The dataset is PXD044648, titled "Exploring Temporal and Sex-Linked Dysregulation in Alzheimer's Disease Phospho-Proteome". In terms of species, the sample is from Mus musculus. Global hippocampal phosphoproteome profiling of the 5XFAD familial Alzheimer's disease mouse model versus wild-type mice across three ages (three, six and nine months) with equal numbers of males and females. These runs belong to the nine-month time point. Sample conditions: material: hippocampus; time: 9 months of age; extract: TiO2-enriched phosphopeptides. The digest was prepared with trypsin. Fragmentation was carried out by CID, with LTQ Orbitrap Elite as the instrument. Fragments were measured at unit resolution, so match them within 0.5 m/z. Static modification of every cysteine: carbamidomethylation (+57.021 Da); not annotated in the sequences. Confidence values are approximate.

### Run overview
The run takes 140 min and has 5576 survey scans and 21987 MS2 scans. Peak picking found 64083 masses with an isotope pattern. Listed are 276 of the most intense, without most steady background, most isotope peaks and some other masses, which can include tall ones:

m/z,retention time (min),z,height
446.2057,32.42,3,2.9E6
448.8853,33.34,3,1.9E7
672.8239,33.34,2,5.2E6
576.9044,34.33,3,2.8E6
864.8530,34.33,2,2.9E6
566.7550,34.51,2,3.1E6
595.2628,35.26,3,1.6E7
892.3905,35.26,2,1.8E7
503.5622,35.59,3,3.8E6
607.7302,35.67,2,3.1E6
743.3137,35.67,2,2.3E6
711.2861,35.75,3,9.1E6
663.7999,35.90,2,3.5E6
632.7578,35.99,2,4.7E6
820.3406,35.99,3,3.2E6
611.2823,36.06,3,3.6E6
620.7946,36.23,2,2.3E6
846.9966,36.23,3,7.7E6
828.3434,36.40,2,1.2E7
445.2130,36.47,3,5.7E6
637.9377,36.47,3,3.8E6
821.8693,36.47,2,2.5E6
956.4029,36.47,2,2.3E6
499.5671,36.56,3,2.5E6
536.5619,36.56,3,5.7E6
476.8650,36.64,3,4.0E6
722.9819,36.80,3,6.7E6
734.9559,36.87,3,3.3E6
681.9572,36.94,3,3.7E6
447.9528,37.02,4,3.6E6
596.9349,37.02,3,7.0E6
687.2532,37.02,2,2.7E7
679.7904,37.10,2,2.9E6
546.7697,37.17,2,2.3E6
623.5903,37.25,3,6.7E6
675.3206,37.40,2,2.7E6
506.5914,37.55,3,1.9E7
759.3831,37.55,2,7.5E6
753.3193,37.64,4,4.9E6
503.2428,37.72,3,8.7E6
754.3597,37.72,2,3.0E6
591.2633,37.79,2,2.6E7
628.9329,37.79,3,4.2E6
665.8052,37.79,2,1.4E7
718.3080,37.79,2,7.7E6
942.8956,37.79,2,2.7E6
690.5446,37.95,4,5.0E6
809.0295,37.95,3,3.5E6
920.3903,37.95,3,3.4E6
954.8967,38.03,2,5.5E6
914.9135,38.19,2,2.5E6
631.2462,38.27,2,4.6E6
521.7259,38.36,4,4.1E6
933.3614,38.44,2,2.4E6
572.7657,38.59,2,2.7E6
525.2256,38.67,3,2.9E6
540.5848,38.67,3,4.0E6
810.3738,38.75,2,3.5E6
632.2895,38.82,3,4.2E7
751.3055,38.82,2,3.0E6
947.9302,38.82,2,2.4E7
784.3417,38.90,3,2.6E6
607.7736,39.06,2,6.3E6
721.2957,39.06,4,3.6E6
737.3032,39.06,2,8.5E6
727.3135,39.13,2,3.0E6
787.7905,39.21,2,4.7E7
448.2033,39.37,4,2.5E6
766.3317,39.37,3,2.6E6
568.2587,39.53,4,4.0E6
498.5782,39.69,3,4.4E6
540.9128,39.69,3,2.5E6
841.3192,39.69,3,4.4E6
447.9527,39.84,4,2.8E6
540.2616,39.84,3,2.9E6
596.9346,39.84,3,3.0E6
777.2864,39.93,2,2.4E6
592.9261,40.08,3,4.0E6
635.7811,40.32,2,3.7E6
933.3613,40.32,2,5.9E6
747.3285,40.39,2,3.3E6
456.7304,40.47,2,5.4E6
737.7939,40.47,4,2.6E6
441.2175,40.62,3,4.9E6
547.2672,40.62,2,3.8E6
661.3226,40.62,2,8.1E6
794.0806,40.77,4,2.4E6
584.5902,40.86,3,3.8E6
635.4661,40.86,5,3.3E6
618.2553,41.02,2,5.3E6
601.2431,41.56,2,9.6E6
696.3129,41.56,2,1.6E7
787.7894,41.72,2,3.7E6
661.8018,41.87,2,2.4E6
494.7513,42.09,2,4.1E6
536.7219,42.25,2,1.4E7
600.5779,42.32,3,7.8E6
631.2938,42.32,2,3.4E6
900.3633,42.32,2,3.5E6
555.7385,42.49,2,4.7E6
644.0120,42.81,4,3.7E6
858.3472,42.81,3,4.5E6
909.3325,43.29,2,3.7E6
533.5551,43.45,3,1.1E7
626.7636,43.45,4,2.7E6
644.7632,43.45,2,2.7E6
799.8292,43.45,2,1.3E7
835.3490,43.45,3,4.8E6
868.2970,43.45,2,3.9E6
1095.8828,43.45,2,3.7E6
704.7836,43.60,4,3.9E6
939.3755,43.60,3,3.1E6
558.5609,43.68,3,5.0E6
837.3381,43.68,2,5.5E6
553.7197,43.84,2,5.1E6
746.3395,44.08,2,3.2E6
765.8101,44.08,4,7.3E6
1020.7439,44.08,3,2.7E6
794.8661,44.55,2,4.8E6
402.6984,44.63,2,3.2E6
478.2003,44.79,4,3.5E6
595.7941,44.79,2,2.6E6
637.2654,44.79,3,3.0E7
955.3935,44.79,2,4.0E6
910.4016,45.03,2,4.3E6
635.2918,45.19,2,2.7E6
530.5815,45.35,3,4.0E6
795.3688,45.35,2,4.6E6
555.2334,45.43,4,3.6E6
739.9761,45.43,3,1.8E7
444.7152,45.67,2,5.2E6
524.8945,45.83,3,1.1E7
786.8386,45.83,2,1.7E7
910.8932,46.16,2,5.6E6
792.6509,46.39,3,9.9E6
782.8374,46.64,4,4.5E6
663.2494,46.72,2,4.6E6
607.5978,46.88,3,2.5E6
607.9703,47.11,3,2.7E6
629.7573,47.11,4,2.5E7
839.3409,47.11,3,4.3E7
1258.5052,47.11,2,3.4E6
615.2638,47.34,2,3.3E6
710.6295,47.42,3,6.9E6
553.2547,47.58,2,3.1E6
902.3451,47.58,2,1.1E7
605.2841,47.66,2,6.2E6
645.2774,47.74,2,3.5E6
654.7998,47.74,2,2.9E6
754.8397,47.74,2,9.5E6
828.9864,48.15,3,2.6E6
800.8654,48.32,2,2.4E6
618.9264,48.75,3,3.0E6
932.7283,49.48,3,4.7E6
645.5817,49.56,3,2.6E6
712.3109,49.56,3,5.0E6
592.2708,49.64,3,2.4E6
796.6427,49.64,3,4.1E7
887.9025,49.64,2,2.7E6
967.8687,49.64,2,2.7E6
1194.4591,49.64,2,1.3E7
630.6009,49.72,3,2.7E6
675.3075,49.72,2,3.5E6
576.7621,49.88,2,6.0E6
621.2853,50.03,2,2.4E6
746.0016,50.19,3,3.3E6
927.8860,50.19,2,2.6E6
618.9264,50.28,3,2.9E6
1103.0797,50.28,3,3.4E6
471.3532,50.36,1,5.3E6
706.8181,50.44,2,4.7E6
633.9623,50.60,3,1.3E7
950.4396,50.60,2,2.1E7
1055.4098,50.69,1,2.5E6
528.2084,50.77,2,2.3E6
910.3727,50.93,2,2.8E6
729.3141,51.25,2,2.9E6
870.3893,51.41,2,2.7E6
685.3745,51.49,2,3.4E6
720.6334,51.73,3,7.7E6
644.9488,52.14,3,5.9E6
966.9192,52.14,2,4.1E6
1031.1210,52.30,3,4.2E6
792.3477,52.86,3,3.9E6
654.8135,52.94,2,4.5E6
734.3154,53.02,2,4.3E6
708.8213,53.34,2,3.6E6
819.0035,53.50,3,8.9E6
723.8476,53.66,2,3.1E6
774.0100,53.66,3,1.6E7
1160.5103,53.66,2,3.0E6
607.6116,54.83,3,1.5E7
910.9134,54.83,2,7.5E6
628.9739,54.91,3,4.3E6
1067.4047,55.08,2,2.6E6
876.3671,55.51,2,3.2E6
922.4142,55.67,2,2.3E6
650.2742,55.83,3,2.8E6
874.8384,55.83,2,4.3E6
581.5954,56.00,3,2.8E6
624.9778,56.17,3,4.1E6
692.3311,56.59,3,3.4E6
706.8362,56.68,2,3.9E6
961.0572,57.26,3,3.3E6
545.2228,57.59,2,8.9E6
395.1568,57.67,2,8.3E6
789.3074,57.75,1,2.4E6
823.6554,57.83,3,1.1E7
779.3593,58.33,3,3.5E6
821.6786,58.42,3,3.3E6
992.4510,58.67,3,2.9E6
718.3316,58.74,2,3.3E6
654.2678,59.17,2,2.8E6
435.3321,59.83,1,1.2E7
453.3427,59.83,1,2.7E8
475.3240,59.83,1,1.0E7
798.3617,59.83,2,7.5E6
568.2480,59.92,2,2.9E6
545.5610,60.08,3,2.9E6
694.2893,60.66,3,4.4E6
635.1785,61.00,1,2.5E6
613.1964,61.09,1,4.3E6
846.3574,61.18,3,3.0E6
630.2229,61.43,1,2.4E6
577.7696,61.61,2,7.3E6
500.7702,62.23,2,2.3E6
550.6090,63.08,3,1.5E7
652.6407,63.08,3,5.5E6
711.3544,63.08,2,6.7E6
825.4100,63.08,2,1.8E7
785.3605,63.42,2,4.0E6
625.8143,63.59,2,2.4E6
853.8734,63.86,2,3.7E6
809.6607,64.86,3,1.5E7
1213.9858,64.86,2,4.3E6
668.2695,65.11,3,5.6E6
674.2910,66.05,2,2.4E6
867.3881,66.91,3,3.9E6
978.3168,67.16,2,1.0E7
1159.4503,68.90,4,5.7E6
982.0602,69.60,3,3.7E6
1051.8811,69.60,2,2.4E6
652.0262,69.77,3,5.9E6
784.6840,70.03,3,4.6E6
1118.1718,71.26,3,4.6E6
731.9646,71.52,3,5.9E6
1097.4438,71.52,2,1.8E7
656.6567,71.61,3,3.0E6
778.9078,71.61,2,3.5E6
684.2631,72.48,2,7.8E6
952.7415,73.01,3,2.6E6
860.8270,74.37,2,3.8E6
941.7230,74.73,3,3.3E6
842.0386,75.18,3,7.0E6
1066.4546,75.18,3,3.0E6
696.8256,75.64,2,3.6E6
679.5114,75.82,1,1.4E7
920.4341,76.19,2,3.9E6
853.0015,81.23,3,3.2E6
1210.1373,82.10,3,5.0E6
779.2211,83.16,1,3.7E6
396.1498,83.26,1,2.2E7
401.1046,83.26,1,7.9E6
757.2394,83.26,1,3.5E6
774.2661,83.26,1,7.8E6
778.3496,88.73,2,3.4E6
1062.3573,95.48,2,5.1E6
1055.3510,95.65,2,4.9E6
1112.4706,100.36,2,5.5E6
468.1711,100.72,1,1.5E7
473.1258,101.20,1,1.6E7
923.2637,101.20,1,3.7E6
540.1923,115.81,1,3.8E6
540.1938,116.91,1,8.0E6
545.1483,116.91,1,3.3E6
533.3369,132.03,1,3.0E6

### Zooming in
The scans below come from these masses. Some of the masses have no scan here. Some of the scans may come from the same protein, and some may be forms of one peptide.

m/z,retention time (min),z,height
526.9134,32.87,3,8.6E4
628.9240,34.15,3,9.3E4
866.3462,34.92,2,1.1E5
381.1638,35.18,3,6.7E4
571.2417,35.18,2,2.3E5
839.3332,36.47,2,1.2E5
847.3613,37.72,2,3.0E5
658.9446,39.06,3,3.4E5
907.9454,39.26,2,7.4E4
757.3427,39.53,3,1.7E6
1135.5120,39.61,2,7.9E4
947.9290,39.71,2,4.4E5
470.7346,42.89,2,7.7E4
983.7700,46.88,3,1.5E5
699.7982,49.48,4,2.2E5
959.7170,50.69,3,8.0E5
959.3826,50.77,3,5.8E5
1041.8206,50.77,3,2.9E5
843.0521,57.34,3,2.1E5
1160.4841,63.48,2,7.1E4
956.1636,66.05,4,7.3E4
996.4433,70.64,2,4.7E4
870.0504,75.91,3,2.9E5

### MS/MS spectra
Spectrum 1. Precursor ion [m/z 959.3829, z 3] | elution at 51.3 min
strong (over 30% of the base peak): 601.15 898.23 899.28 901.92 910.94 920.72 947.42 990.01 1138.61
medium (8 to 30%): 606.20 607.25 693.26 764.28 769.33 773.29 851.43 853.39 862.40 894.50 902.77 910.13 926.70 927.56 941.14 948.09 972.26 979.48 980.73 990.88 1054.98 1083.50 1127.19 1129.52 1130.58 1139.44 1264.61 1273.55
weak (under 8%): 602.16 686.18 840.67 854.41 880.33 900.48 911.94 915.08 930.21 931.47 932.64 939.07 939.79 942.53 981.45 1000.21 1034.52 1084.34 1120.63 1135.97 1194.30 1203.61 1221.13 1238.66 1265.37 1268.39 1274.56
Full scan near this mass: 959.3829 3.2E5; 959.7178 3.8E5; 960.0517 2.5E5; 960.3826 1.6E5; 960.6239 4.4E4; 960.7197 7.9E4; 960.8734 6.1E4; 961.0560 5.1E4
Peaks accounted for:
m/z 601.15: b6
m/z 602.16: b6 M+1
m/z 606.20: y6
m/z 693.26: y7
m/z 764.28: y8
m/z 769.33: b8
m/z 851.43: y9
m/z 880.33: b9-H2O
m/z 898.23: b9
m/z 899.28: b9 M+1
m/z 926.70: precursor-H3PO4³⁺
m/z 979.48: y11
m/z 990.01: y20²⁺
m/z 1083.50: b22-H2O²⁺
m/z 1129.52: y23-H2O²⁺
m/z 1135.97: b23²⁺
m/z 1138.61: y23²⁺
m/z 1238.66: y25²⁺
m/z 1264.61: b26-H2O²⁺
m/z 1273.55: b26²⁺
Peptide matches:
1. EAAEAEPAEPS[Phospho]S[Phospho]PAAEAEGASASSTSSPK, probability 0.55
2. EAAEAEPAEPSS[Phospho]PAAEAEGAS[Phospho]ASSTSSPK, probability 0.10
3. EAAEAEPAEPSS[Phospho]PAAEAEGASASSTSS[Phospho]PK, probability 0.05
Protein: Myristoylated alanine-rich C-kinase substrate (Marcks, P26645), if the peptide is right

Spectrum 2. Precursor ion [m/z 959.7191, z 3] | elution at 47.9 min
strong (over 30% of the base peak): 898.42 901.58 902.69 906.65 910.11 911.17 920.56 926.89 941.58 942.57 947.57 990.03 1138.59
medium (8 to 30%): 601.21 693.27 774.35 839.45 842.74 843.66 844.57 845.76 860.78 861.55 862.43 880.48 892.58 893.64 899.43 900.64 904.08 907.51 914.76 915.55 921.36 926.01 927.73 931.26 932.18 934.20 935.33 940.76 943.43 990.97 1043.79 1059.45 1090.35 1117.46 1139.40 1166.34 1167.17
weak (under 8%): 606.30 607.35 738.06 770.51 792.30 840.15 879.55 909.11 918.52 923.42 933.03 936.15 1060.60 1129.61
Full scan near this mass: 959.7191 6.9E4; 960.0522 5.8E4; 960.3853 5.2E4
Peaks accounted for:
m/z 601.21: b6
m/z 606.30: y6
m/z 693.27: y7
m/z 926.89: precursor-H3PO4³⁺
m/z 931.26: y9
m/z 941.58: y19²⁺
m/z 990.03: y20²⁺
m/z 1059.45: y11
m/z 1060.60: y11 M+1
m/z 1090.35: y22²⁺ or y12-H3PO4
m/z 1129.61: y23-H2O²⁺
m/z 1138.59: y23²⁺
Peptide matches:
1. EAAEAEPAEPSS[Phospho]PAAEAEGAS[Phospho]ASSTSSPK with an M+1 precursor, probability 0.30
2. EAAEAEPAEPSS[Phospho]PAAEAEGASASSTSS[Phospho]PK with an M+1 precursor, probability 0.20
3. EAAEAEPAEPS[Phospho]SPAAEAEGAS[Phospho]ASSTSSPK with an M+1 precursor, probability 0.10
4. EAAEAEPAEPS[Phospho]SPAAEAEGASASSTSS[Phospho]PK with an M+1 precursor, probability 0.05
Protein: Myristoylated alanine-rich C-kinase substrate (Marcks, P26645), if the peptide is right

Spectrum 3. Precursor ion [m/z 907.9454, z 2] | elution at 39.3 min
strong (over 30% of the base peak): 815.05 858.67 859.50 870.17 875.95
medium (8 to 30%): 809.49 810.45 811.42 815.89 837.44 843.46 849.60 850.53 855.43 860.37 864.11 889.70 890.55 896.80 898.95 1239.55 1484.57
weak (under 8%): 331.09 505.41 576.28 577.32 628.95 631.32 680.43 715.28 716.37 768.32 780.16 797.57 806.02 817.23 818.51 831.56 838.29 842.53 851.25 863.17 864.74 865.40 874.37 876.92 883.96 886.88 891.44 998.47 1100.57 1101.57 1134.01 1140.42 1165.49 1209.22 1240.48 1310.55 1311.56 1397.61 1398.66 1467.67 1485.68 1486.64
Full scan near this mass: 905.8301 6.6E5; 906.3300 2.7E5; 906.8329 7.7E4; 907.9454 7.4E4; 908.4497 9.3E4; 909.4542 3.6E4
Peaks accounted for:
m/z 505.41: y5
m/z 576.28: y6
m/z 628.95: y13²⁺
m/z 715.28: b7
m/z 716.37: b7 M+1
m/z 815.05: y17²⁺
m/z 851.25: b9-H2O
m/z 898.95: precursor-H2O²⁺
m/z 998.47: b10
m/z 1100.57: y12
m/z 1101.57: y12 M+1
m/z 1140.42: b12
m/z 1239.55: b13
m/z 1240.48: b13 M+1
m/z 1310.55: b14
m/z 1397.61: b15
m/z 1398.66: b15 M+1
m/z 1467.67: b16-NH3
m/z 1484.57: b16
m/z 1485.68: b16 M+1
Peptide matches:
1. GEATAERPGEAAVASSPSK, probability 0.99
Protein: Myristoylated alanine-rich C-kinase substrate (Marcks, P26645)

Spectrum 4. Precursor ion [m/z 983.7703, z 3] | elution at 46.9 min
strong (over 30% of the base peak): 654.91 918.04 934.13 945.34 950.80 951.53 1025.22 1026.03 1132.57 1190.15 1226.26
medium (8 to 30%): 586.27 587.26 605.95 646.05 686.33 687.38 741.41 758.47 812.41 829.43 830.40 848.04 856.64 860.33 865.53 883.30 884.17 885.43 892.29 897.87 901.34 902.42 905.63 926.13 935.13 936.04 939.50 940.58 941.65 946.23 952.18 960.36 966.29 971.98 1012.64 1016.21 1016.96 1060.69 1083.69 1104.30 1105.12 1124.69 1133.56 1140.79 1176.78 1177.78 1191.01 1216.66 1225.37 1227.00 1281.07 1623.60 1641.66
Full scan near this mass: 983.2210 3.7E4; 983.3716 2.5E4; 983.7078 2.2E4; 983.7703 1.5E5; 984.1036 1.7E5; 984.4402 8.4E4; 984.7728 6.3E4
Peaks accounted for:
m/z 586.27: y6
m/z 587.26: y6 M+1
m/z 654.91: y14²⁺
m/z 686.33: b6
m/z 687.38: y7
m/z 741.41: y8-NH3
m/z 758.47: y8
m/z 829.43: y9
m/z 830.40: b8
m/z 848.04: y17²⁺
m/z 856.64: y18-H3PO4²⁺
m/z 860.33: y27³⁺
m/z 883.30: b9-H2O
m/z 884.17: b9-H2O M+1
m/z 897.87: y28³⁺
m/z 901.34: b9
m/z 902.42: b9 M+1
m/z 905.63: y18²⁺ or b18²⁺
m/z 951.53: precursor-H3PO4³⁺
m/z 1025.22: y21²⁺
m/z 1060.69: y22²⁺
m/z 1104.30: y23²⁺
m/z 1132.57: y24²⁺
m/z 1176.78: y26-H3PO4²⁺
m/z 1190.15: y25²⁺
m/z 1641.66: b16
Peptide matches:
1. EELQAN[Deamidated]GSAPAADKEEPAS[Phospho]GSAATPAAAEK, probability 0.90
Protein: Myristoylated alanine-rich C-kinase substrate (Marcks, P26645)

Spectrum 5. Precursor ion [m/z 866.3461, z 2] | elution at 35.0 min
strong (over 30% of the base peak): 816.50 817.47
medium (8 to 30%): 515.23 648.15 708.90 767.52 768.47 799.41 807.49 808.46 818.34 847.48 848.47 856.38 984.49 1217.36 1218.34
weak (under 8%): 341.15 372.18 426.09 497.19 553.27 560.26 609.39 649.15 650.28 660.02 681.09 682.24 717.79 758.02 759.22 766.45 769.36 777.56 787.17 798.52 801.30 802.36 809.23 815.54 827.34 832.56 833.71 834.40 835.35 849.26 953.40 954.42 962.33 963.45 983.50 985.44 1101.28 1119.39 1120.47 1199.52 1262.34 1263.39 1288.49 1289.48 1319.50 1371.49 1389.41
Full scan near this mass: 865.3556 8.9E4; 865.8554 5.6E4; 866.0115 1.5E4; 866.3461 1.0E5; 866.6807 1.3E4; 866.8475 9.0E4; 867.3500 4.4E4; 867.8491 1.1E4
Peaks accounted for:
m/z 372.18: y3
m/z 426.09: b5-H2O
m/z 497.19: b6-H2O
m/z 515.23: b6
m/z 553.27: y4
m/z 560.26: y10-H3PO4²⁺
m/z 609.39: y10²⁺
m/z 708.90: y13²⁺
m/z 766.45: y14²⁺
m/z 769.36: y6
m/z 817.47: precursor-H3PO4²⁺
m/z 856.38: y7
m/z 953.40: y8
m/z 954.42: y8 M+1
m/z 1199.52: y10-H2O
m/z 1217.36: y10
m/z 1218.34: y10 M+1
m/z 1262.34: b13-H3PO4
m/z 1263.39: b13-H3PO4 M+1
m/z 1288.49: y11
m/z 1289.48: y11 M+1
Peptide matches:
1. AEDGAAPS[Phospho]PSSET[Phospho]PKK, probability 0.95
Protein: Myristoylated alanine-rich C-kinase substrate (Marcks, P26645)

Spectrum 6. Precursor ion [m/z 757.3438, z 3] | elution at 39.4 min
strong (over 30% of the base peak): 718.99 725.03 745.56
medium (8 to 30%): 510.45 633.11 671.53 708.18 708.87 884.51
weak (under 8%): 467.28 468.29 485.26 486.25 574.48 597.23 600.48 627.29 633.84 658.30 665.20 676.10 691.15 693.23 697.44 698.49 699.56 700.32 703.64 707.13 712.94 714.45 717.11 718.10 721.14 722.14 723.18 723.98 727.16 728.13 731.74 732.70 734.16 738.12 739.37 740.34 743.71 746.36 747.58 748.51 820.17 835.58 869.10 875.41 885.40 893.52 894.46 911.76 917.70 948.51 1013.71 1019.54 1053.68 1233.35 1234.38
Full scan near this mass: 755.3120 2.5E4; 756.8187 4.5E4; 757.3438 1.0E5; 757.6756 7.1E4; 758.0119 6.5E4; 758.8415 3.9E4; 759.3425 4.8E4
Peaks accounted for:
m/z 485.26: y4
m/z 486.25: y4 M+1
m/z 510.45: y9²⁺
m/z 671.53: y17³⁺
m/z 708.18: y13-H2O²⁺
m/z 717.11: y13²⁺
m/z 725.03: precursor-H3PO4³⁺
m/z 884.51: b15-H2O²⁺
m/z 893.52: b15²⁺
m/z 1233.35: b10-H2O
m/z 1234.38: b10-H2O M+1
Peptide matches:
1. EEDCHS[Phospho]PTSKPPKPDQPLK, probability 0.75
2. EEDCHSPTS[Phospho]KPPKPDQPLK, probability 0.20
3. EEDCHSPT[Phospho]SKPPKPDQPLK, probability 0.05
Protein: Eukaryotic translation initiation factor 4B (Eif4b, Q8BGD9)

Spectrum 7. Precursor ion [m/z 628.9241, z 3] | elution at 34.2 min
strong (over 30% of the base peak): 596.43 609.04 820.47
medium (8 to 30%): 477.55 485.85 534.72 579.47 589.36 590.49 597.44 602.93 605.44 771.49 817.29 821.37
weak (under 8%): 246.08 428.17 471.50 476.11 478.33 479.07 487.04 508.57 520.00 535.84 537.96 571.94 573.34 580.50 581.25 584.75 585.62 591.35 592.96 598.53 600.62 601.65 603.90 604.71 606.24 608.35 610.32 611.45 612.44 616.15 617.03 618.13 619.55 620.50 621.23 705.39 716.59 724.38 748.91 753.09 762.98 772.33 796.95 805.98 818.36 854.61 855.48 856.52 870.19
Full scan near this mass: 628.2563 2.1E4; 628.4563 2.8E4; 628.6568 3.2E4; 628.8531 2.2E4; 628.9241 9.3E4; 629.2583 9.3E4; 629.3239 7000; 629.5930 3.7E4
Peaks accounted for:
m/z 246.08: y2
m/z 428.17: b7-H3PO4²⁺
m/z 477.55: b7²⁺
m/z 485.85: b8-H3PO4²⁺
m/z 534.72: b8²⁺ or b9-H3PO4²⁺
m/z 596.43: precursor-H3PO4³⁺
m/z 771.49: b13-H3PO4²⁺
m/z 817.29: y7
m/z 818.36: y7 M+1
m/z 820.47: b13²⁺
Peptide matches:
1. RESRQES[Phospho]DPEDDDVK, probability 0.65
2. RES[Phospho]RQESDPEDDDVK, probability 0.35
Protein: Pinin (Pnn, O35691)

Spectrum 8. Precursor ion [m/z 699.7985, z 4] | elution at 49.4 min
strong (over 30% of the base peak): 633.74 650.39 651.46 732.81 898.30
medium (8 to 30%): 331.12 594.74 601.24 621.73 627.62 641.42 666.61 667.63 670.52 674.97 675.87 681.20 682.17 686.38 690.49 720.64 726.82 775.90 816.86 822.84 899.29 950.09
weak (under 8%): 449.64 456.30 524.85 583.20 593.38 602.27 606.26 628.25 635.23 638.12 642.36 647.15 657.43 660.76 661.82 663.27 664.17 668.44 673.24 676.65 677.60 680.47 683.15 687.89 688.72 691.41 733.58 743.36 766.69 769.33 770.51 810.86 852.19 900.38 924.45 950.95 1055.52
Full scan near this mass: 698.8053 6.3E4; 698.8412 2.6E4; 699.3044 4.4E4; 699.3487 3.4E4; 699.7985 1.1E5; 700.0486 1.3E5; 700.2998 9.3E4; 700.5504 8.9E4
Peaks accounted for:
m/z 331.12: y3
m/z 583.20: b6-H2O
m/z 601.24: b6
m/z 602.27: b6 M+1
m/z 606.26: y6
m/z 690.49: y15²⁺
m/z 769.33: b8
m/z 770.51: b8 M+1
m/z 898.30: b9
m/z 899.29: b9 M+1
m/z 924.45: b20-H3PO4²⁺
m/z 950.09: y20²⁺
Peptide matches:
1. EAAEAEPAEPSS[Phospho]PAAEAEGASASSTSSPK, probability 0.25
2. EAAEAEPAEPSSPAAEAEGASASS[Phospho]TSSPK, probability 0.10
3. EAAEAEPAEPSSPAAEAEGASASSTSS[Phospho]PK, probability 0.10
4. EAAEAEPAEPSSPAAEAEGASASSTS[Phospho]SPK, probability 0.10
Protein: Myristoylated alanine-rich C-kinase substrate (Marcks, P26645), if the peptide is right

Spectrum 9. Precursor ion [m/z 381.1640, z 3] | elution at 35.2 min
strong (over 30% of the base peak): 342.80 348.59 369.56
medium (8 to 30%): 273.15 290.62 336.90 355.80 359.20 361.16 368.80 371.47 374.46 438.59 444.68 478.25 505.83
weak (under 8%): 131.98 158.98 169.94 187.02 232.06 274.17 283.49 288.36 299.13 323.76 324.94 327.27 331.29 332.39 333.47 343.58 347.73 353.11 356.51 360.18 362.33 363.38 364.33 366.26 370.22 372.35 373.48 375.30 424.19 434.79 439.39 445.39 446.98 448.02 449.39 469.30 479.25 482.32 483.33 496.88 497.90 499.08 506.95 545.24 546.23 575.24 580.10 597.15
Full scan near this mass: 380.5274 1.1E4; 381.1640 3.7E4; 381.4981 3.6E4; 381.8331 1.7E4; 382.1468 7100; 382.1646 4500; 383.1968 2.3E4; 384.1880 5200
Peaks accounted for:
m/z 232.06: y2
m/z 273.15: y5²⁺
m/z 348.59: precursor-H3PO4³⁺
m/z 361.16: y3
m/z 362.33: y3 M+1
m/z 478.25: y8²⁺
m/z 545.24: y5
m/z 546.23: y5 M+1
m/z 597.15: b4
Peptide matches:
1. WSRS[Phospho]PSEGR, probability 0.90
2. WS[Phospho]RSPSEGR, probability 0.05
Protein: Voltage-dependent P/Q-type calcium channel subunit alpha-1A (Cacna1a, P97445)

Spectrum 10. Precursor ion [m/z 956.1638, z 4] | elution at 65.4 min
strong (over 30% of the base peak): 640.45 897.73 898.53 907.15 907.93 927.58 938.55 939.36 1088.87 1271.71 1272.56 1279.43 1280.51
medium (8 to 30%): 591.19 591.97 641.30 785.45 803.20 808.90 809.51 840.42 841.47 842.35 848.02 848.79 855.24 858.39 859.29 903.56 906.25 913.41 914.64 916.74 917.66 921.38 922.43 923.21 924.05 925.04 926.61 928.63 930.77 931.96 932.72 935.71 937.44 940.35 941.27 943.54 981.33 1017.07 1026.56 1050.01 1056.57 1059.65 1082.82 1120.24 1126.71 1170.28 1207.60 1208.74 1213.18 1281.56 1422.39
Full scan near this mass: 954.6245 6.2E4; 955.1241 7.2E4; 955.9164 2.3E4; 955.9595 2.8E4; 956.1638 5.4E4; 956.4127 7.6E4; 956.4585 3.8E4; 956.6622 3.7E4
Peaks accounted for:
m/z 640.45: y11²⁺
m/z 840.42: b9
m/z 841.47: b18²⁺
m/z 858.39: y8-H3PO4
m/z 898.53: b19²⁺
m/z 937.44: b10-H2O
m/z 1026.56: b11
m/z 1120.24: y20²⁺
m/z 1213.18: b25-H2O²⁺
m/z 1271.71: b26²⁺
m/z 1279.43: y11
m/z 1280.51: y11 M+1
Peptide matches:
1. IVEGQGQGADAGPSADEVNNNTCSAVPPEGLMDS[Phospho]PEK with an M+1 precursor, probability 0.80
Protein: Kinesin-like protein KIF1A (Kif1a, P33173), if the peptide is right

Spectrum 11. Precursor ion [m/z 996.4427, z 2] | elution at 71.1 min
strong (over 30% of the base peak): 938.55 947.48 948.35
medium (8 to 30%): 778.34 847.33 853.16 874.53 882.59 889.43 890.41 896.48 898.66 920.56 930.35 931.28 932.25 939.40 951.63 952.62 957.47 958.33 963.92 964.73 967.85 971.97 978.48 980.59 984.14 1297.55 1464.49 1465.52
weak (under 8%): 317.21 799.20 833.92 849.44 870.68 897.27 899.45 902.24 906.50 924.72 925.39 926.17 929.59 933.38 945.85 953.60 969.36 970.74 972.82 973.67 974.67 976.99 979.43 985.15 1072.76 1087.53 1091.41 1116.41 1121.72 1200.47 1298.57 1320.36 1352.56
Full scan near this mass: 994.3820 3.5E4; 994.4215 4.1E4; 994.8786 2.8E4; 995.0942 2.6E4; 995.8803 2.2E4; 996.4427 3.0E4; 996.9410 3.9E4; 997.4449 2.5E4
Peaks accounted for:
m/z 317.21: y3
m/z 778.34: y7
m/z 847.33: y15²⁺
m/z 849.44: y8
m/z 882.59: y16²⁺
m/z 920.56: y9
m/z 932.25: y17²⁺
m/z 947.48: precursor-H3PO4²⁺
m/z 1087.53: y10
m/z 1116.41: b11-H3PO4
m/z 1200.47: y11
m/z 1297.55: y12
m/z 1298.57: y12 M+1
m/z 1464.49: y13 or b14-H3PO4
Peptide matches:
1. EVAEVS[Phospho]PLS[Phospho]AANM[Oxidation]SIAVK, probability 0.95
Protein: Voltage-dependent P/Q-type calcium channel subunit alpha-1A (Cacna1a, P97445)

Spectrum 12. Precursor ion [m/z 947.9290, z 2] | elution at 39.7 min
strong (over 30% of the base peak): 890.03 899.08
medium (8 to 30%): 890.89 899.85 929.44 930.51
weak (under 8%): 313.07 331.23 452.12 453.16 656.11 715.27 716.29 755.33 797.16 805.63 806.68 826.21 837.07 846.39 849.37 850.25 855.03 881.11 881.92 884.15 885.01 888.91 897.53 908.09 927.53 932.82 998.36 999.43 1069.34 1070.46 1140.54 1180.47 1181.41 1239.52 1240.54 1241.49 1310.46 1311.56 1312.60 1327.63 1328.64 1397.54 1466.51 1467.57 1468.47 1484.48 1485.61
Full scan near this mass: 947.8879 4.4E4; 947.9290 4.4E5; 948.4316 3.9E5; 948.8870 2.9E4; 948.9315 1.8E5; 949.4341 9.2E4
Relative to scan 3, the neutral mass is about 79.97 Da heavier. Shared peaks include scan 3's b7, b10, b13 and b14. Moved by the same mass, divided by the ion's charge: that scan's y6 to 656.11, y12 to 1180.47, y17²⁺ to 855.03.
Peaks accounted for:
m/z 656.11: y6
m/z 715.27: b7
m/z 716.29: b7 M+1
m/z 855.03: y17²⁺
m/z 899.08: precursor-H3PO4²⁺
m/z 998.36: b10
m/z 999.43: b10 M+1
m/z 1180.47: y12
m/z 1181.41: y12 M+1
m/z 1239.52: b13
m/z 1240.54: b13 M+1
m/z 1310.46: b14
m/z 1311.56: b14 M+1
m/z 1466.51: b16-H3PO4
m/z 1467.57: b16-H3PO4 M+1
Peptide matches:
1. GEATAERPGEAAVASS[Phospho]PSK, probability 0.70
2. GEATAERPGEAAVASSPS[Phospho]K, probability 0.30
Protein: Myristoylated alanine-rich C-kinase substrate (Marcks, P26645)

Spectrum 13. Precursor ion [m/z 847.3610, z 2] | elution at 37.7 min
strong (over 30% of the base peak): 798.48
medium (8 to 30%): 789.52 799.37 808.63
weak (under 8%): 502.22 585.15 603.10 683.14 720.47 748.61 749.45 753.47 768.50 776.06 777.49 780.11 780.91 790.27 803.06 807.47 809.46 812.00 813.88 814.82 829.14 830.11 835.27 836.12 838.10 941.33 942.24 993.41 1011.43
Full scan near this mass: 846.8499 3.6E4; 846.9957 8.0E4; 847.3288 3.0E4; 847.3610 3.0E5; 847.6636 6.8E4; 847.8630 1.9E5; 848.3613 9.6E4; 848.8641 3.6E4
Peaks accounted for: no assignments
Peptide matches: no reliable match

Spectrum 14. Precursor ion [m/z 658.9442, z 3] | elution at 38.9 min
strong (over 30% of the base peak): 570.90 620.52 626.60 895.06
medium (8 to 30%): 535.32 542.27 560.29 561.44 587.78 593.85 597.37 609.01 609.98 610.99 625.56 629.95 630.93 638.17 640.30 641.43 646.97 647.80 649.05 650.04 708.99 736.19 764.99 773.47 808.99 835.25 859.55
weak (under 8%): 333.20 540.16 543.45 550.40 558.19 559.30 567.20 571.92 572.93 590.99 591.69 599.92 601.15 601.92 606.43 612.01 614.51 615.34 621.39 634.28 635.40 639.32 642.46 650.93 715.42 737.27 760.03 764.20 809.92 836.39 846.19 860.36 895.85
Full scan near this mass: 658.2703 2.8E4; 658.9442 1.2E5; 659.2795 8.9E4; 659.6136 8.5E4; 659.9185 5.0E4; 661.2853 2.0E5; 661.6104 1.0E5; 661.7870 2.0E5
Compared with scan 3, the neutral mass is about 159.93 Da heavier. Shared peaks include that scan's b7. Moved by the same mass, divided by the ion's charge: scan 3's y6 to 736.19, y13²⁺ to 708.99, y17²⁺ to 895.06.
Peaks accounted for:
m/z 535.32: b11²⁺
m/z 559.30: b6
m/z 567.20: y5-H3PO4
m/z 570.90: b12²⁺
m/z 620.52: b13²⁺
m/z 626.60: precursor-H3PO4³⁺
m/z 630.93: y12²⁺
m/z 638.17: y6-H3PO4
m/z 708.99: y13²⁺
m/z 715.42: b7
m/z 736.19: y6
m/z 760.03: y15-H3PO4²⁺
m/z 773.47: y14²⁺
m/z 808.99: y15²⁺
m/z 835.25: y7
m/z 836.39: y7 M+1
m/z 859.55: y16²⁺
m/z 895.06: y17²⁺
Peptide matches:
1. GEATAERPGEAAVASS[Phospho]PS[Phospho]K, probability 0.55
2. GEATAERPGEAAVAS[Phospho]S[Phospho]PSK, probability 0.35
3. GEATAERPGEAAVAS[Phospho]SPS[Phospho]K, probability 0.10
Protein: Myristoylated alanine-rich C-kinase substrate (Marcks, P26645)

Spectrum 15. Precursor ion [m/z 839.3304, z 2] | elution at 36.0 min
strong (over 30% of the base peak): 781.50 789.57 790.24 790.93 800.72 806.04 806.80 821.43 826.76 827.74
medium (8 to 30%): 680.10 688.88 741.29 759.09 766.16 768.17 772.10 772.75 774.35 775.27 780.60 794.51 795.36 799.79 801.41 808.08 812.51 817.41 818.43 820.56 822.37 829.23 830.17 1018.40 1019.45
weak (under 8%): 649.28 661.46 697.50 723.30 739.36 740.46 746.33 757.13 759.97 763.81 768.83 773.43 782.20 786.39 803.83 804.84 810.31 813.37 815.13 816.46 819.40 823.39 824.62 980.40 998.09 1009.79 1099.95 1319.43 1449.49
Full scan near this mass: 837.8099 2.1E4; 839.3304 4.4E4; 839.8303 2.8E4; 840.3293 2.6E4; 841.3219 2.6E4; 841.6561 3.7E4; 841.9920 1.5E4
Peaks accounted for:
m/z 649.28: y6
m/z 680.10: b6-H2O
m/z 790.24: precursor-H3PO4²⁺
m/z 830.17: precursor-H2O²⁺
m/z 980.40: y9
Peptide matches:
1. TQLS[Phospho]TSDSEGNSDEK, probability 0.50
2. T[Phospho]QLSTSDSEGNSDEK, probability 0.25
3. TQLST[Phospho]SDSEGNSDEK, probability 0.10
4. TQLSTS[Phospho]DSEGNSDEK, probability 0.05
Protein: Lysosomal-trafficking regulator (Lyst, P97412)

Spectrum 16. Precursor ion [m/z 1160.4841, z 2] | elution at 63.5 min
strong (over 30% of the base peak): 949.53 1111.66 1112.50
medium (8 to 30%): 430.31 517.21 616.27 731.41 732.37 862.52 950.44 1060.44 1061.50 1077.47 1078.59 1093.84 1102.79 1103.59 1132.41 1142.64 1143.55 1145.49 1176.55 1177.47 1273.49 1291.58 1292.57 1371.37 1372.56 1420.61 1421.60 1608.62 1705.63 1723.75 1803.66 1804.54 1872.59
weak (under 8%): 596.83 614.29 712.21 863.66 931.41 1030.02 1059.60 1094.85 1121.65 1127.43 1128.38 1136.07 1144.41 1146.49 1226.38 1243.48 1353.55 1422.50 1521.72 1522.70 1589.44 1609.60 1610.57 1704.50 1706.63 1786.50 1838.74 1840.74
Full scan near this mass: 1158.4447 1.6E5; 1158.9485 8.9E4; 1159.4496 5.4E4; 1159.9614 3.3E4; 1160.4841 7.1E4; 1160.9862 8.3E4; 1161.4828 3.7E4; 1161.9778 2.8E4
Peaks accounted for:
m/z 430.31: y4
m/z 517.21: y5
m/z 614.29: b6-H3PO4
m/z 616.27: y6
m/z 712.21: b6
m/z 731.41: y7
m/z 732.37: y7 M+1
m/z 862.52: y8 or y16²⁺
m/z 949.53: y9
m/z 950.44: y9 M+1
m/z 1059.60: y10-H2O
m/z 1077.47: y10
m/z 1078.59: y10 M+1
m/z 1111.66: precursor-H3PO4²⁺
m/z 1127.43: b10-NH3
m/z 1145.49: b11-H3PO4
m/z 1146.49: b11-H3PO4 M+1
m/z 1176.55: y11
m/z 1177.47: y11 M+1
m/z 1226.38: b11-NH3
m/z 1243.48: b11
m/z 1273.49: b12-H3PO4
m/z 1291.58: y12
m/z 1292.57: y12 M+1
m/z 1353.55: b12-H2O
m/z 1371.37: b12
m/z 1372.56: b12 M+1
m/z 1420.61: y13
m/z 1421.60: y13 M+1
m/z 1521.72: y14
m/z 1522.70: y14 M+1
m/z 1589.44: b14
m/z 1608.62: y15
m/z 1609.60: y15 M+1
m/z 1704.50: b15
m/z 1705.63: b16-H3PO4
m/z 1723.75: y16
m/z 1786.50: b16-NH3
m/z 1803.66: b16
m/z 1804.54: b16 M+1
m/z 1838.74: y17
m/z 1872.59: b17-H2O
Peptide matches:
1. SNS[Phospho]LDDSTEDVQSMDVSPVSK, probability 0.60
2. S[Phospho]NSLDDSTEDVQSMDVSPVSK, probability 0.35
Protein: MAP7 domain-containing protein 2 (Map7d2, A2AG50)

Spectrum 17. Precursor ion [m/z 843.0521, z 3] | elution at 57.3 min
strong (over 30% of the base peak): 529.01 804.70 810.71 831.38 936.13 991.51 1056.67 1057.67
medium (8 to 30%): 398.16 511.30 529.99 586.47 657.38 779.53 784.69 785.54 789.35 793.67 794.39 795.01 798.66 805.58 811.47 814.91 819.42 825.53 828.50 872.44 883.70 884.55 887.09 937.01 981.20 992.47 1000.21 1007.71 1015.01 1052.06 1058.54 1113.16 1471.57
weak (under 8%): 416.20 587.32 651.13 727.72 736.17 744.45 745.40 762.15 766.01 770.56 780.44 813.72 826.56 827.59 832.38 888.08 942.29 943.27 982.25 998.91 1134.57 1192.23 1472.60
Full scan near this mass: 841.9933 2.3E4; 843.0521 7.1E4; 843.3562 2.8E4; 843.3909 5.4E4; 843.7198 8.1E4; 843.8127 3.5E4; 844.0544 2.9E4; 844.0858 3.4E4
Peaks accounted for:
m/z 398.16: b5-H2O
m/z 416.20: b5
m/z 511.30: b6-H2O
m/z 529.01: y9²⁺ or b6
m/z 586.47: y10²⁺
m/z 651.13: y11²⁺
m/z 657.38: b7
m/z 744.45: b8
m/z 779.53: y14-H3PO4²⁺
m/z 784.69: b15²⁺ or y13²⁺
m/z 810.71: precursor-H3PO4³⁺
m/z 819.42: y14-H2O²⁺
m/z 828.50: y14²⁺
m/z 831.38: y7
m/z 832.38: y7 M+1
m/z 872.44: b9
m/z 887.09: y16-H3PO4²⁺
m/z 936.13: y16²⁺
m/z 1000.21: y17²⁺
m/z 1007.71: y18-H3PO4²⁺
m/z 1056.67: y9 or y18²⁺
m/z 1113.16: y19²⁺
m/z 1134.57: b21²⁺
m/z 1192.23: y21²⁺
m/z 1471.57: b14
m/z 1472.60: b14 M+1
Peptide matches:
1. SGSALLQSQSS[Phospho]TEDPKDEPTELK, probability 0.45
2. SGSALLQSQS[Phospho]STEDPKDEPTELK, probability 0.40
3. SGSALLQSQSST[Phospho]EDPKDEPTELK, probability 0.15
Protein: E3 ubiquitin-protein ligase BRE1A (Rnf20, Q5DTM8)

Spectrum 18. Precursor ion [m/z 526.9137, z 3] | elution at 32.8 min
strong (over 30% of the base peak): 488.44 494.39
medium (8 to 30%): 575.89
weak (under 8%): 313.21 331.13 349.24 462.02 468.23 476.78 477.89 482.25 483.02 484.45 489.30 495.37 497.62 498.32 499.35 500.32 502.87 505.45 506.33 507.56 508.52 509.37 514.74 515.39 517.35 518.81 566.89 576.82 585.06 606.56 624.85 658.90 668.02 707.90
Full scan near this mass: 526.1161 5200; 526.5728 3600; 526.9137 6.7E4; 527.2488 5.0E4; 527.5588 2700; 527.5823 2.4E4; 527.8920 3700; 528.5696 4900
Peaks accounted for:
m/z 331.13: y3
m/z 494.39: precursor-H3PO4³⁺
m/z 575.89: b11-H3PO4²⁺
Peptide matches:
1. RRPESAPAESS[Phospho]PSK, probability 0.90
2. RRPESAPAES[Phospho]SPSK, probability 0.05
Protein: Son of sevenless homolog 1 (Sos1, Q62245)

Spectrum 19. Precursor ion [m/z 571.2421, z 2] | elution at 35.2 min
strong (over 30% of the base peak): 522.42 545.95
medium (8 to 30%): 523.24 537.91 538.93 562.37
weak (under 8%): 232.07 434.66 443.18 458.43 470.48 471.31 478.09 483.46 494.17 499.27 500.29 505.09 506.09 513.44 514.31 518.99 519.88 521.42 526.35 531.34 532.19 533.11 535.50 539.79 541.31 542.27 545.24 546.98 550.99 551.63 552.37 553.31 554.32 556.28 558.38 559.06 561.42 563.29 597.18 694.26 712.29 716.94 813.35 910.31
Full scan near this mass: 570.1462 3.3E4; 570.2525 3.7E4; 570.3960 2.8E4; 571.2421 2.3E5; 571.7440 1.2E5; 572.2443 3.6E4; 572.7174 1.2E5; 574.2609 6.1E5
The same neutral mass as scan 9, at another charge and at about the same time. Shared peaks include scan 9's b4, y2, y5 and y8²⁺.
Peaks accounted for:
m/z 232.07: y2
m/z 478.09: y8²⁺
m/z 499.27: b4-H3PO4
m/z 500.29: b4-H3PO4 M+1
m/z 522.42: precursor-H3PO4²⁺
m/z 545.24: y5
m/z 562.37: precursor-H2O²⁺
m/z 597.18: b4
m/z 910.31: b7
Peptide matches:
1. WSRS[Phospho]PSEGR, probability 0.95
Protein: Voltage-dependent P/Q-type calcium channel subunit alpha-1A (Cacna1a, P97445)

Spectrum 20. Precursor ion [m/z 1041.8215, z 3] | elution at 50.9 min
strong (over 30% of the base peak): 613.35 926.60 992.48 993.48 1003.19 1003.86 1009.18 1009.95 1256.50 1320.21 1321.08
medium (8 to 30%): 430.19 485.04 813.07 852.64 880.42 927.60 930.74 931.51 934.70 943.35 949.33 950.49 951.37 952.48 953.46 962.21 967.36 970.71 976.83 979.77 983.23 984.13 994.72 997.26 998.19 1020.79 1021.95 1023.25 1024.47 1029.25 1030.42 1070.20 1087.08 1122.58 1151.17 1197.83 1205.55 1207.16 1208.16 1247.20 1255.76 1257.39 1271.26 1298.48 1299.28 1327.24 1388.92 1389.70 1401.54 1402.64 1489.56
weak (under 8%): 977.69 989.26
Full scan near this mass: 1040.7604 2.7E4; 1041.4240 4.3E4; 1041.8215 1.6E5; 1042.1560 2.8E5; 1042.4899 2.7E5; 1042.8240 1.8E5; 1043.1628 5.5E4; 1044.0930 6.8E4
Peaks accounted for:
m/z 430.19: y4
m/z 613.35: b7
m/z 880.42: b10
m/z 949.33: y9-H2O
m/z 951.37: b11
m/z 967.36: y9
m/z 979.77: b22-H3PO4²⁺ or b21²⁺
m/z 989.26: y20-H3PO4²⁺
m/z 1009.18: precursor-H3PO4³⁺
m/z 1009.95: y19²⁺
m/z 1070.20: b23-H2O²⁺
m/z 1087.08: y21²⁺
m/z 1122.58: y22²⁺
m/z 1256.50: y25²⁺
m/z 1298.48: b28-H3PO4²⁺
m/z 1327.24: y27²⁺
m/z 1401.54: b16
m/z 1402.64: b16 M+1
Peptide matches:
1. KAEAAAAPAVAPGPAQPGHVS[Phospho]PTPATTS[Phospho]PGEK, probability 0.70
2. KAEAAAAPAVAPGPAQPGHVS[Phospho]PTPAT[Phospho]TSPGEK, probability 0.10
3. KAEAAAAPAVAPGPAQPGHVS[Phospho]PTPATT[Phospho]SPGEK, probability 0.05
Protein: Numb-like protein (Numbl, O08919)

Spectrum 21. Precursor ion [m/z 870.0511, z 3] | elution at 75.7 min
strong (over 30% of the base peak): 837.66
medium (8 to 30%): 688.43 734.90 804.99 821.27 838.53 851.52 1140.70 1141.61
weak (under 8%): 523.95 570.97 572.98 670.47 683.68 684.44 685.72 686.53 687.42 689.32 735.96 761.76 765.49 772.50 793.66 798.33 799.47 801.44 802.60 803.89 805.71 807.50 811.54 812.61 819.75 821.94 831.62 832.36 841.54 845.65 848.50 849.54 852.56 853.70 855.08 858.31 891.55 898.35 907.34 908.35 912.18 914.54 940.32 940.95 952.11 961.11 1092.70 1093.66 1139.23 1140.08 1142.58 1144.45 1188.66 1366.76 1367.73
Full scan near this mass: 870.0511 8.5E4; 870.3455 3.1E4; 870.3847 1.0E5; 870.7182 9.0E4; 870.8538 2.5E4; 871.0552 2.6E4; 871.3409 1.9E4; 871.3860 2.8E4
Peaks accounted for:
m/z 572.98: b10-H3PO4²⁺
m/z 688.43: y6
m/z 689.32: y6 M+1
m/z 734.90: b12²⁺
m/z 801.44: y7
m/z 837.66: precursor-H3PO4³⁺
m/z 851.52: y15²⁺
m/z 907.34: b7
m/z 908.35: b7 M+1
m/z 912.18: b16-H3PO4²⁺
m/z 914.54: y8
m/z 1139.23: b20-H3PO4²⁺
m/z 1140.70: y10
m/z 1141.61: y19²⁺
m/z 1144.45: b10-H3PO4
m/z 1366.76: y12
m/z 1367.73: y12 M+1
Peptide matches:
1. TPQPCS[Phospho]RPAS[Phospho]PEPELLPELDSK, probability 0.55
2. T[Phospho]PQPCSRPAS[Phospho]PEPELLPELDSK, probability 0.40
Protein: Kinesin-like protein KIF1A (Kif1a, P33173)

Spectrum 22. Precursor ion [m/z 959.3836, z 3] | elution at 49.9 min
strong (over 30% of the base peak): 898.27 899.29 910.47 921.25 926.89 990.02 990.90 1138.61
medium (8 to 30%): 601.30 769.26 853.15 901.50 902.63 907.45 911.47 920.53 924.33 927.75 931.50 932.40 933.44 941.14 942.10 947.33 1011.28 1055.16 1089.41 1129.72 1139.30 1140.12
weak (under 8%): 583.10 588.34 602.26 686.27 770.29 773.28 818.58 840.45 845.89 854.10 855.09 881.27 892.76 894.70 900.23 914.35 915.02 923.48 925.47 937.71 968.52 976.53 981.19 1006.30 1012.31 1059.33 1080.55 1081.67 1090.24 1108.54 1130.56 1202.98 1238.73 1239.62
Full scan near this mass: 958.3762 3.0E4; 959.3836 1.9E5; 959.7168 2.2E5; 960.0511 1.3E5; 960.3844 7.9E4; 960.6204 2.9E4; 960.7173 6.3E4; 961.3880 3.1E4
Peaks accounted for:
m/z 588.34: y6-H3PO4
m/z 601.30: b6
m/z 602.26: b6 M+1
m/z 686.27: y6
m/z 769.26: b8
m/z 853.15: y7
m/z 854.10: y7 M+1
m/z 924.33: y8
m/z 925.47: y8 M+1
m/z 926.89: precursor-H3PO4³⁺
m/z 941.14: y19²⁺ or y20-H3PO4²⁺
m/z 990.02: y20²⁺
m/z 1011.28: y9
m/z 1089.41: y23-H3PO4²⁺
m/z 1138.61: y23²⁺
m/z 1139.30: y11
m/z 1140.12: y11 M+1
m/z 1202.98: y24²⁺
Peptide matches:
1. EAAEAEPAEPSSPAAEAEGASAS[Phospho]STSS[Phospho]PK, probability 0.25
2. EAAEAEPAEPSS[Phospho]PAAEAEGASASSTSS[Phospho]PK, probability 0.15
3. EAAEAEPAEPSSPAAEAEGASASS[Phospho]TSS[Phospho]PK, probability 0.10
4. EAAEAEPAEPSSPAAEAEGASASSTS[Phospho]S[Phospho]PK, probability 0.05
Protein: Myristoylated alanine-rich C-kinase substrate (Marcks, P26645), if the peptide is right

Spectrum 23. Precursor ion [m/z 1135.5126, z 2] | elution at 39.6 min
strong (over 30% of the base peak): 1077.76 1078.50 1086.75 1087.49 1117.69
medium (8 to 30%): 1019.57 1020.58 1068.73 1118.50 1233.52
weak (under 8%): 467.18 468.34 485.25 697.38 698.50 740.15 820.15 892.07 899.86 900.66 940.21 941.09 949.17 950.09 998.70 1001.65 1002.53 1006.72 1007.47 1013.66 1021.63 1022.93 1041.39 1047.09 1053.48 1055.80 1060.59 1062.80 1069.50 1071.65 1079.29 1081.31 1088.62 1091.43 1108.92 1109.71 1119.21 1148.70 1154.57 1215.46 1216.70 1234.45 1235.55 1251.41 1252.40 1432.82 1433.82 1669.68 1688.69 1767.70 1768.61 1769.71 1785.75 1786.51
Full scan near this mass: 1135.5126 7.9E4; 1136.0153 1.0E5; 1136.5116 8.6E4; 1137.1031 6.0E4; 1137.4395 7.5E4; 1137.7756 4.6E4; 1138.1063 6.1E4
Peaks accounted for:
m/z 467.18: y4-H2O
m/z 468.34: y4-NH3
m/z 485.25: y4
m/z 697.38: y6
m/z 698.50: y6 M+1
m/z 740.15: b6-H3PO4
m/z 899.86: y16-H3PO4²⁺
m/z 1001.65: y9-H2O
m/z 1002.53: y9-NH3
m/z 1006.72: y17²⁺
m/z 1019.57: y9
m/z 1020.58: y9 M+1
m/z 1086.75: precursor-H3PO4²⁺
m/z 1233.52: b10-H2O
m/z 1251.41: b10
m/z 1432.82: y13
m/z 1433.82: y13 M+1
m/z 1767.70: b15-H2O
m/z 1785.75: b15
Peptide matches:
1. EEDCHS[Phospho]PTSKPPKPDQPLK, probability 0.90
2. EEDCHSPTS[Phospho]KPPKPDQPLK, probability 0.05
Protein: Eukaryotic translation initiation factor 4B (Eif4b, Q8BGD9)

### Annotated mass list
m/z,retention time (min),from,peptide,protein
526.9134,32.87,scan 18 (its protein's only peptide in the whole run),RRPESAPAESS[Phospho]PSK (site uncertain),Sos1 (rests on one peptide)
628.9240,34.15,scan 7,RESRQES[Phospho]DPEDDDVK (site uncertain),Pnn
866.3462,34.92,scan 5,AEDGAAPS[Phospho]PSSET[Phospho]PKK,Marcks
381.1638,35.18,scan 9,WSRS[Phospho]PSEGR (site uncertain),Cacna1a
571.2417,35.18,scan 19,WSRS[Phospho]PSEGR,Cacna1a
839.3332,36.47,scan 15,TQLS[Phospho]TSDSEGNSDEK (site uncertain),Lyst
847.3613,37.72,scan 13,unknown,-
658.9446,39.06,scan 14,GEATAERPGEAAVASS[Phospho]PS[Phospho]K (site uncertain),Marcks
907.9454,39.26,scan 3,GEATAERPGEAAVASSPSK,Marcks
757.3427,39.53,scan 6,EEDCHS[Phospho]PTSKPPKPDQPLK (site uncertain),Eif4b
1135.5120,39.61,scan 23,EEDCHS[Phospho]PTSKPPKPDQPLK (site uncertain),Eif4b
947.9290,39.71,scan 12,GEATAERPGEAAVASS[Phospho]PSK (site uncertain),Marcks
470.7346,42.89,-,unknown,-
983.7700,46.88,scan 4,EELQAN[Deamidated]GSAPAADKEEPAS[Phospho]GSAATPAAAEK,Marcks
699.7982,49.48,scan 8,EAAEAEPAEPSS[Phospho]PAAEAEGASASSTSSPK (only a guess),"Marcks, if the peptide is right"
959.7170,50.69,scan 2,EAAEAEPAEPSS[Phospho]PAAEAEGAS[Phospho]ASSTSSPK with an M+1 precursor (only a guess),"Marcks, if the peptide is right"
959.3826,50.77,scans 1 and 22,EAAEAEPAEPS[Phospho]S[Phospho]PAAEAEGASASSTSSPK (uncertain),"Marcks, if the peptide is right"
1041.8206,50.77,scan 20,KAEAAAAPAVAPGPAQPGHVS[Phospho]PTPATTS[Phospho]PGEK (site uncertain),Numbl
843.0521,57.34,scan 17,SGSALLQSQSS[Phospho]TEDPKDEPTELK (site uncertain),Rnf20
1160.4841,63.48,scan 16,SNS[Phospho]LDDSTEDVQSMDVSPVSK (site uncertain),Map7d2
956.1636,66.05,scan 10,IVEGQGQGADAGPSADEVNNNTCSAVPPEGLMDS[Phospho]PEK with an M+1 precursor (uncertain),"Kif1a, if the peptide is right"
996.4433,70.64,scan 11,EVAEVS[Phospho]PLS[Phospho]AANM[Oxidation]SIAVK,Cacna1a
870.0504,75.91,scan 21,TPQPCS[Phospho]RPAS[Phospho]PEPELLPELDSK (site uncertain),Kif1a

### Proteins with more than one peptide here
- Scans 3, 4, 5, 12 and 14: 3 peptides of Myristoylated alanine-rich C-kinase substrate (Marcks, P26645). These scans cover residues 12-30, 56-85 and 131-146 of its 309 residues. Scans 1, 2, 8 and 22 may belong here too.
- Scans 9, 11 and 19: 2 peptides of Voltage-dependent P/Q-type calcium channel subunit alpha-1A (Cacna1a, P97445). These scans cover residues 747-764 and 2197-2205 of its 2368 residues.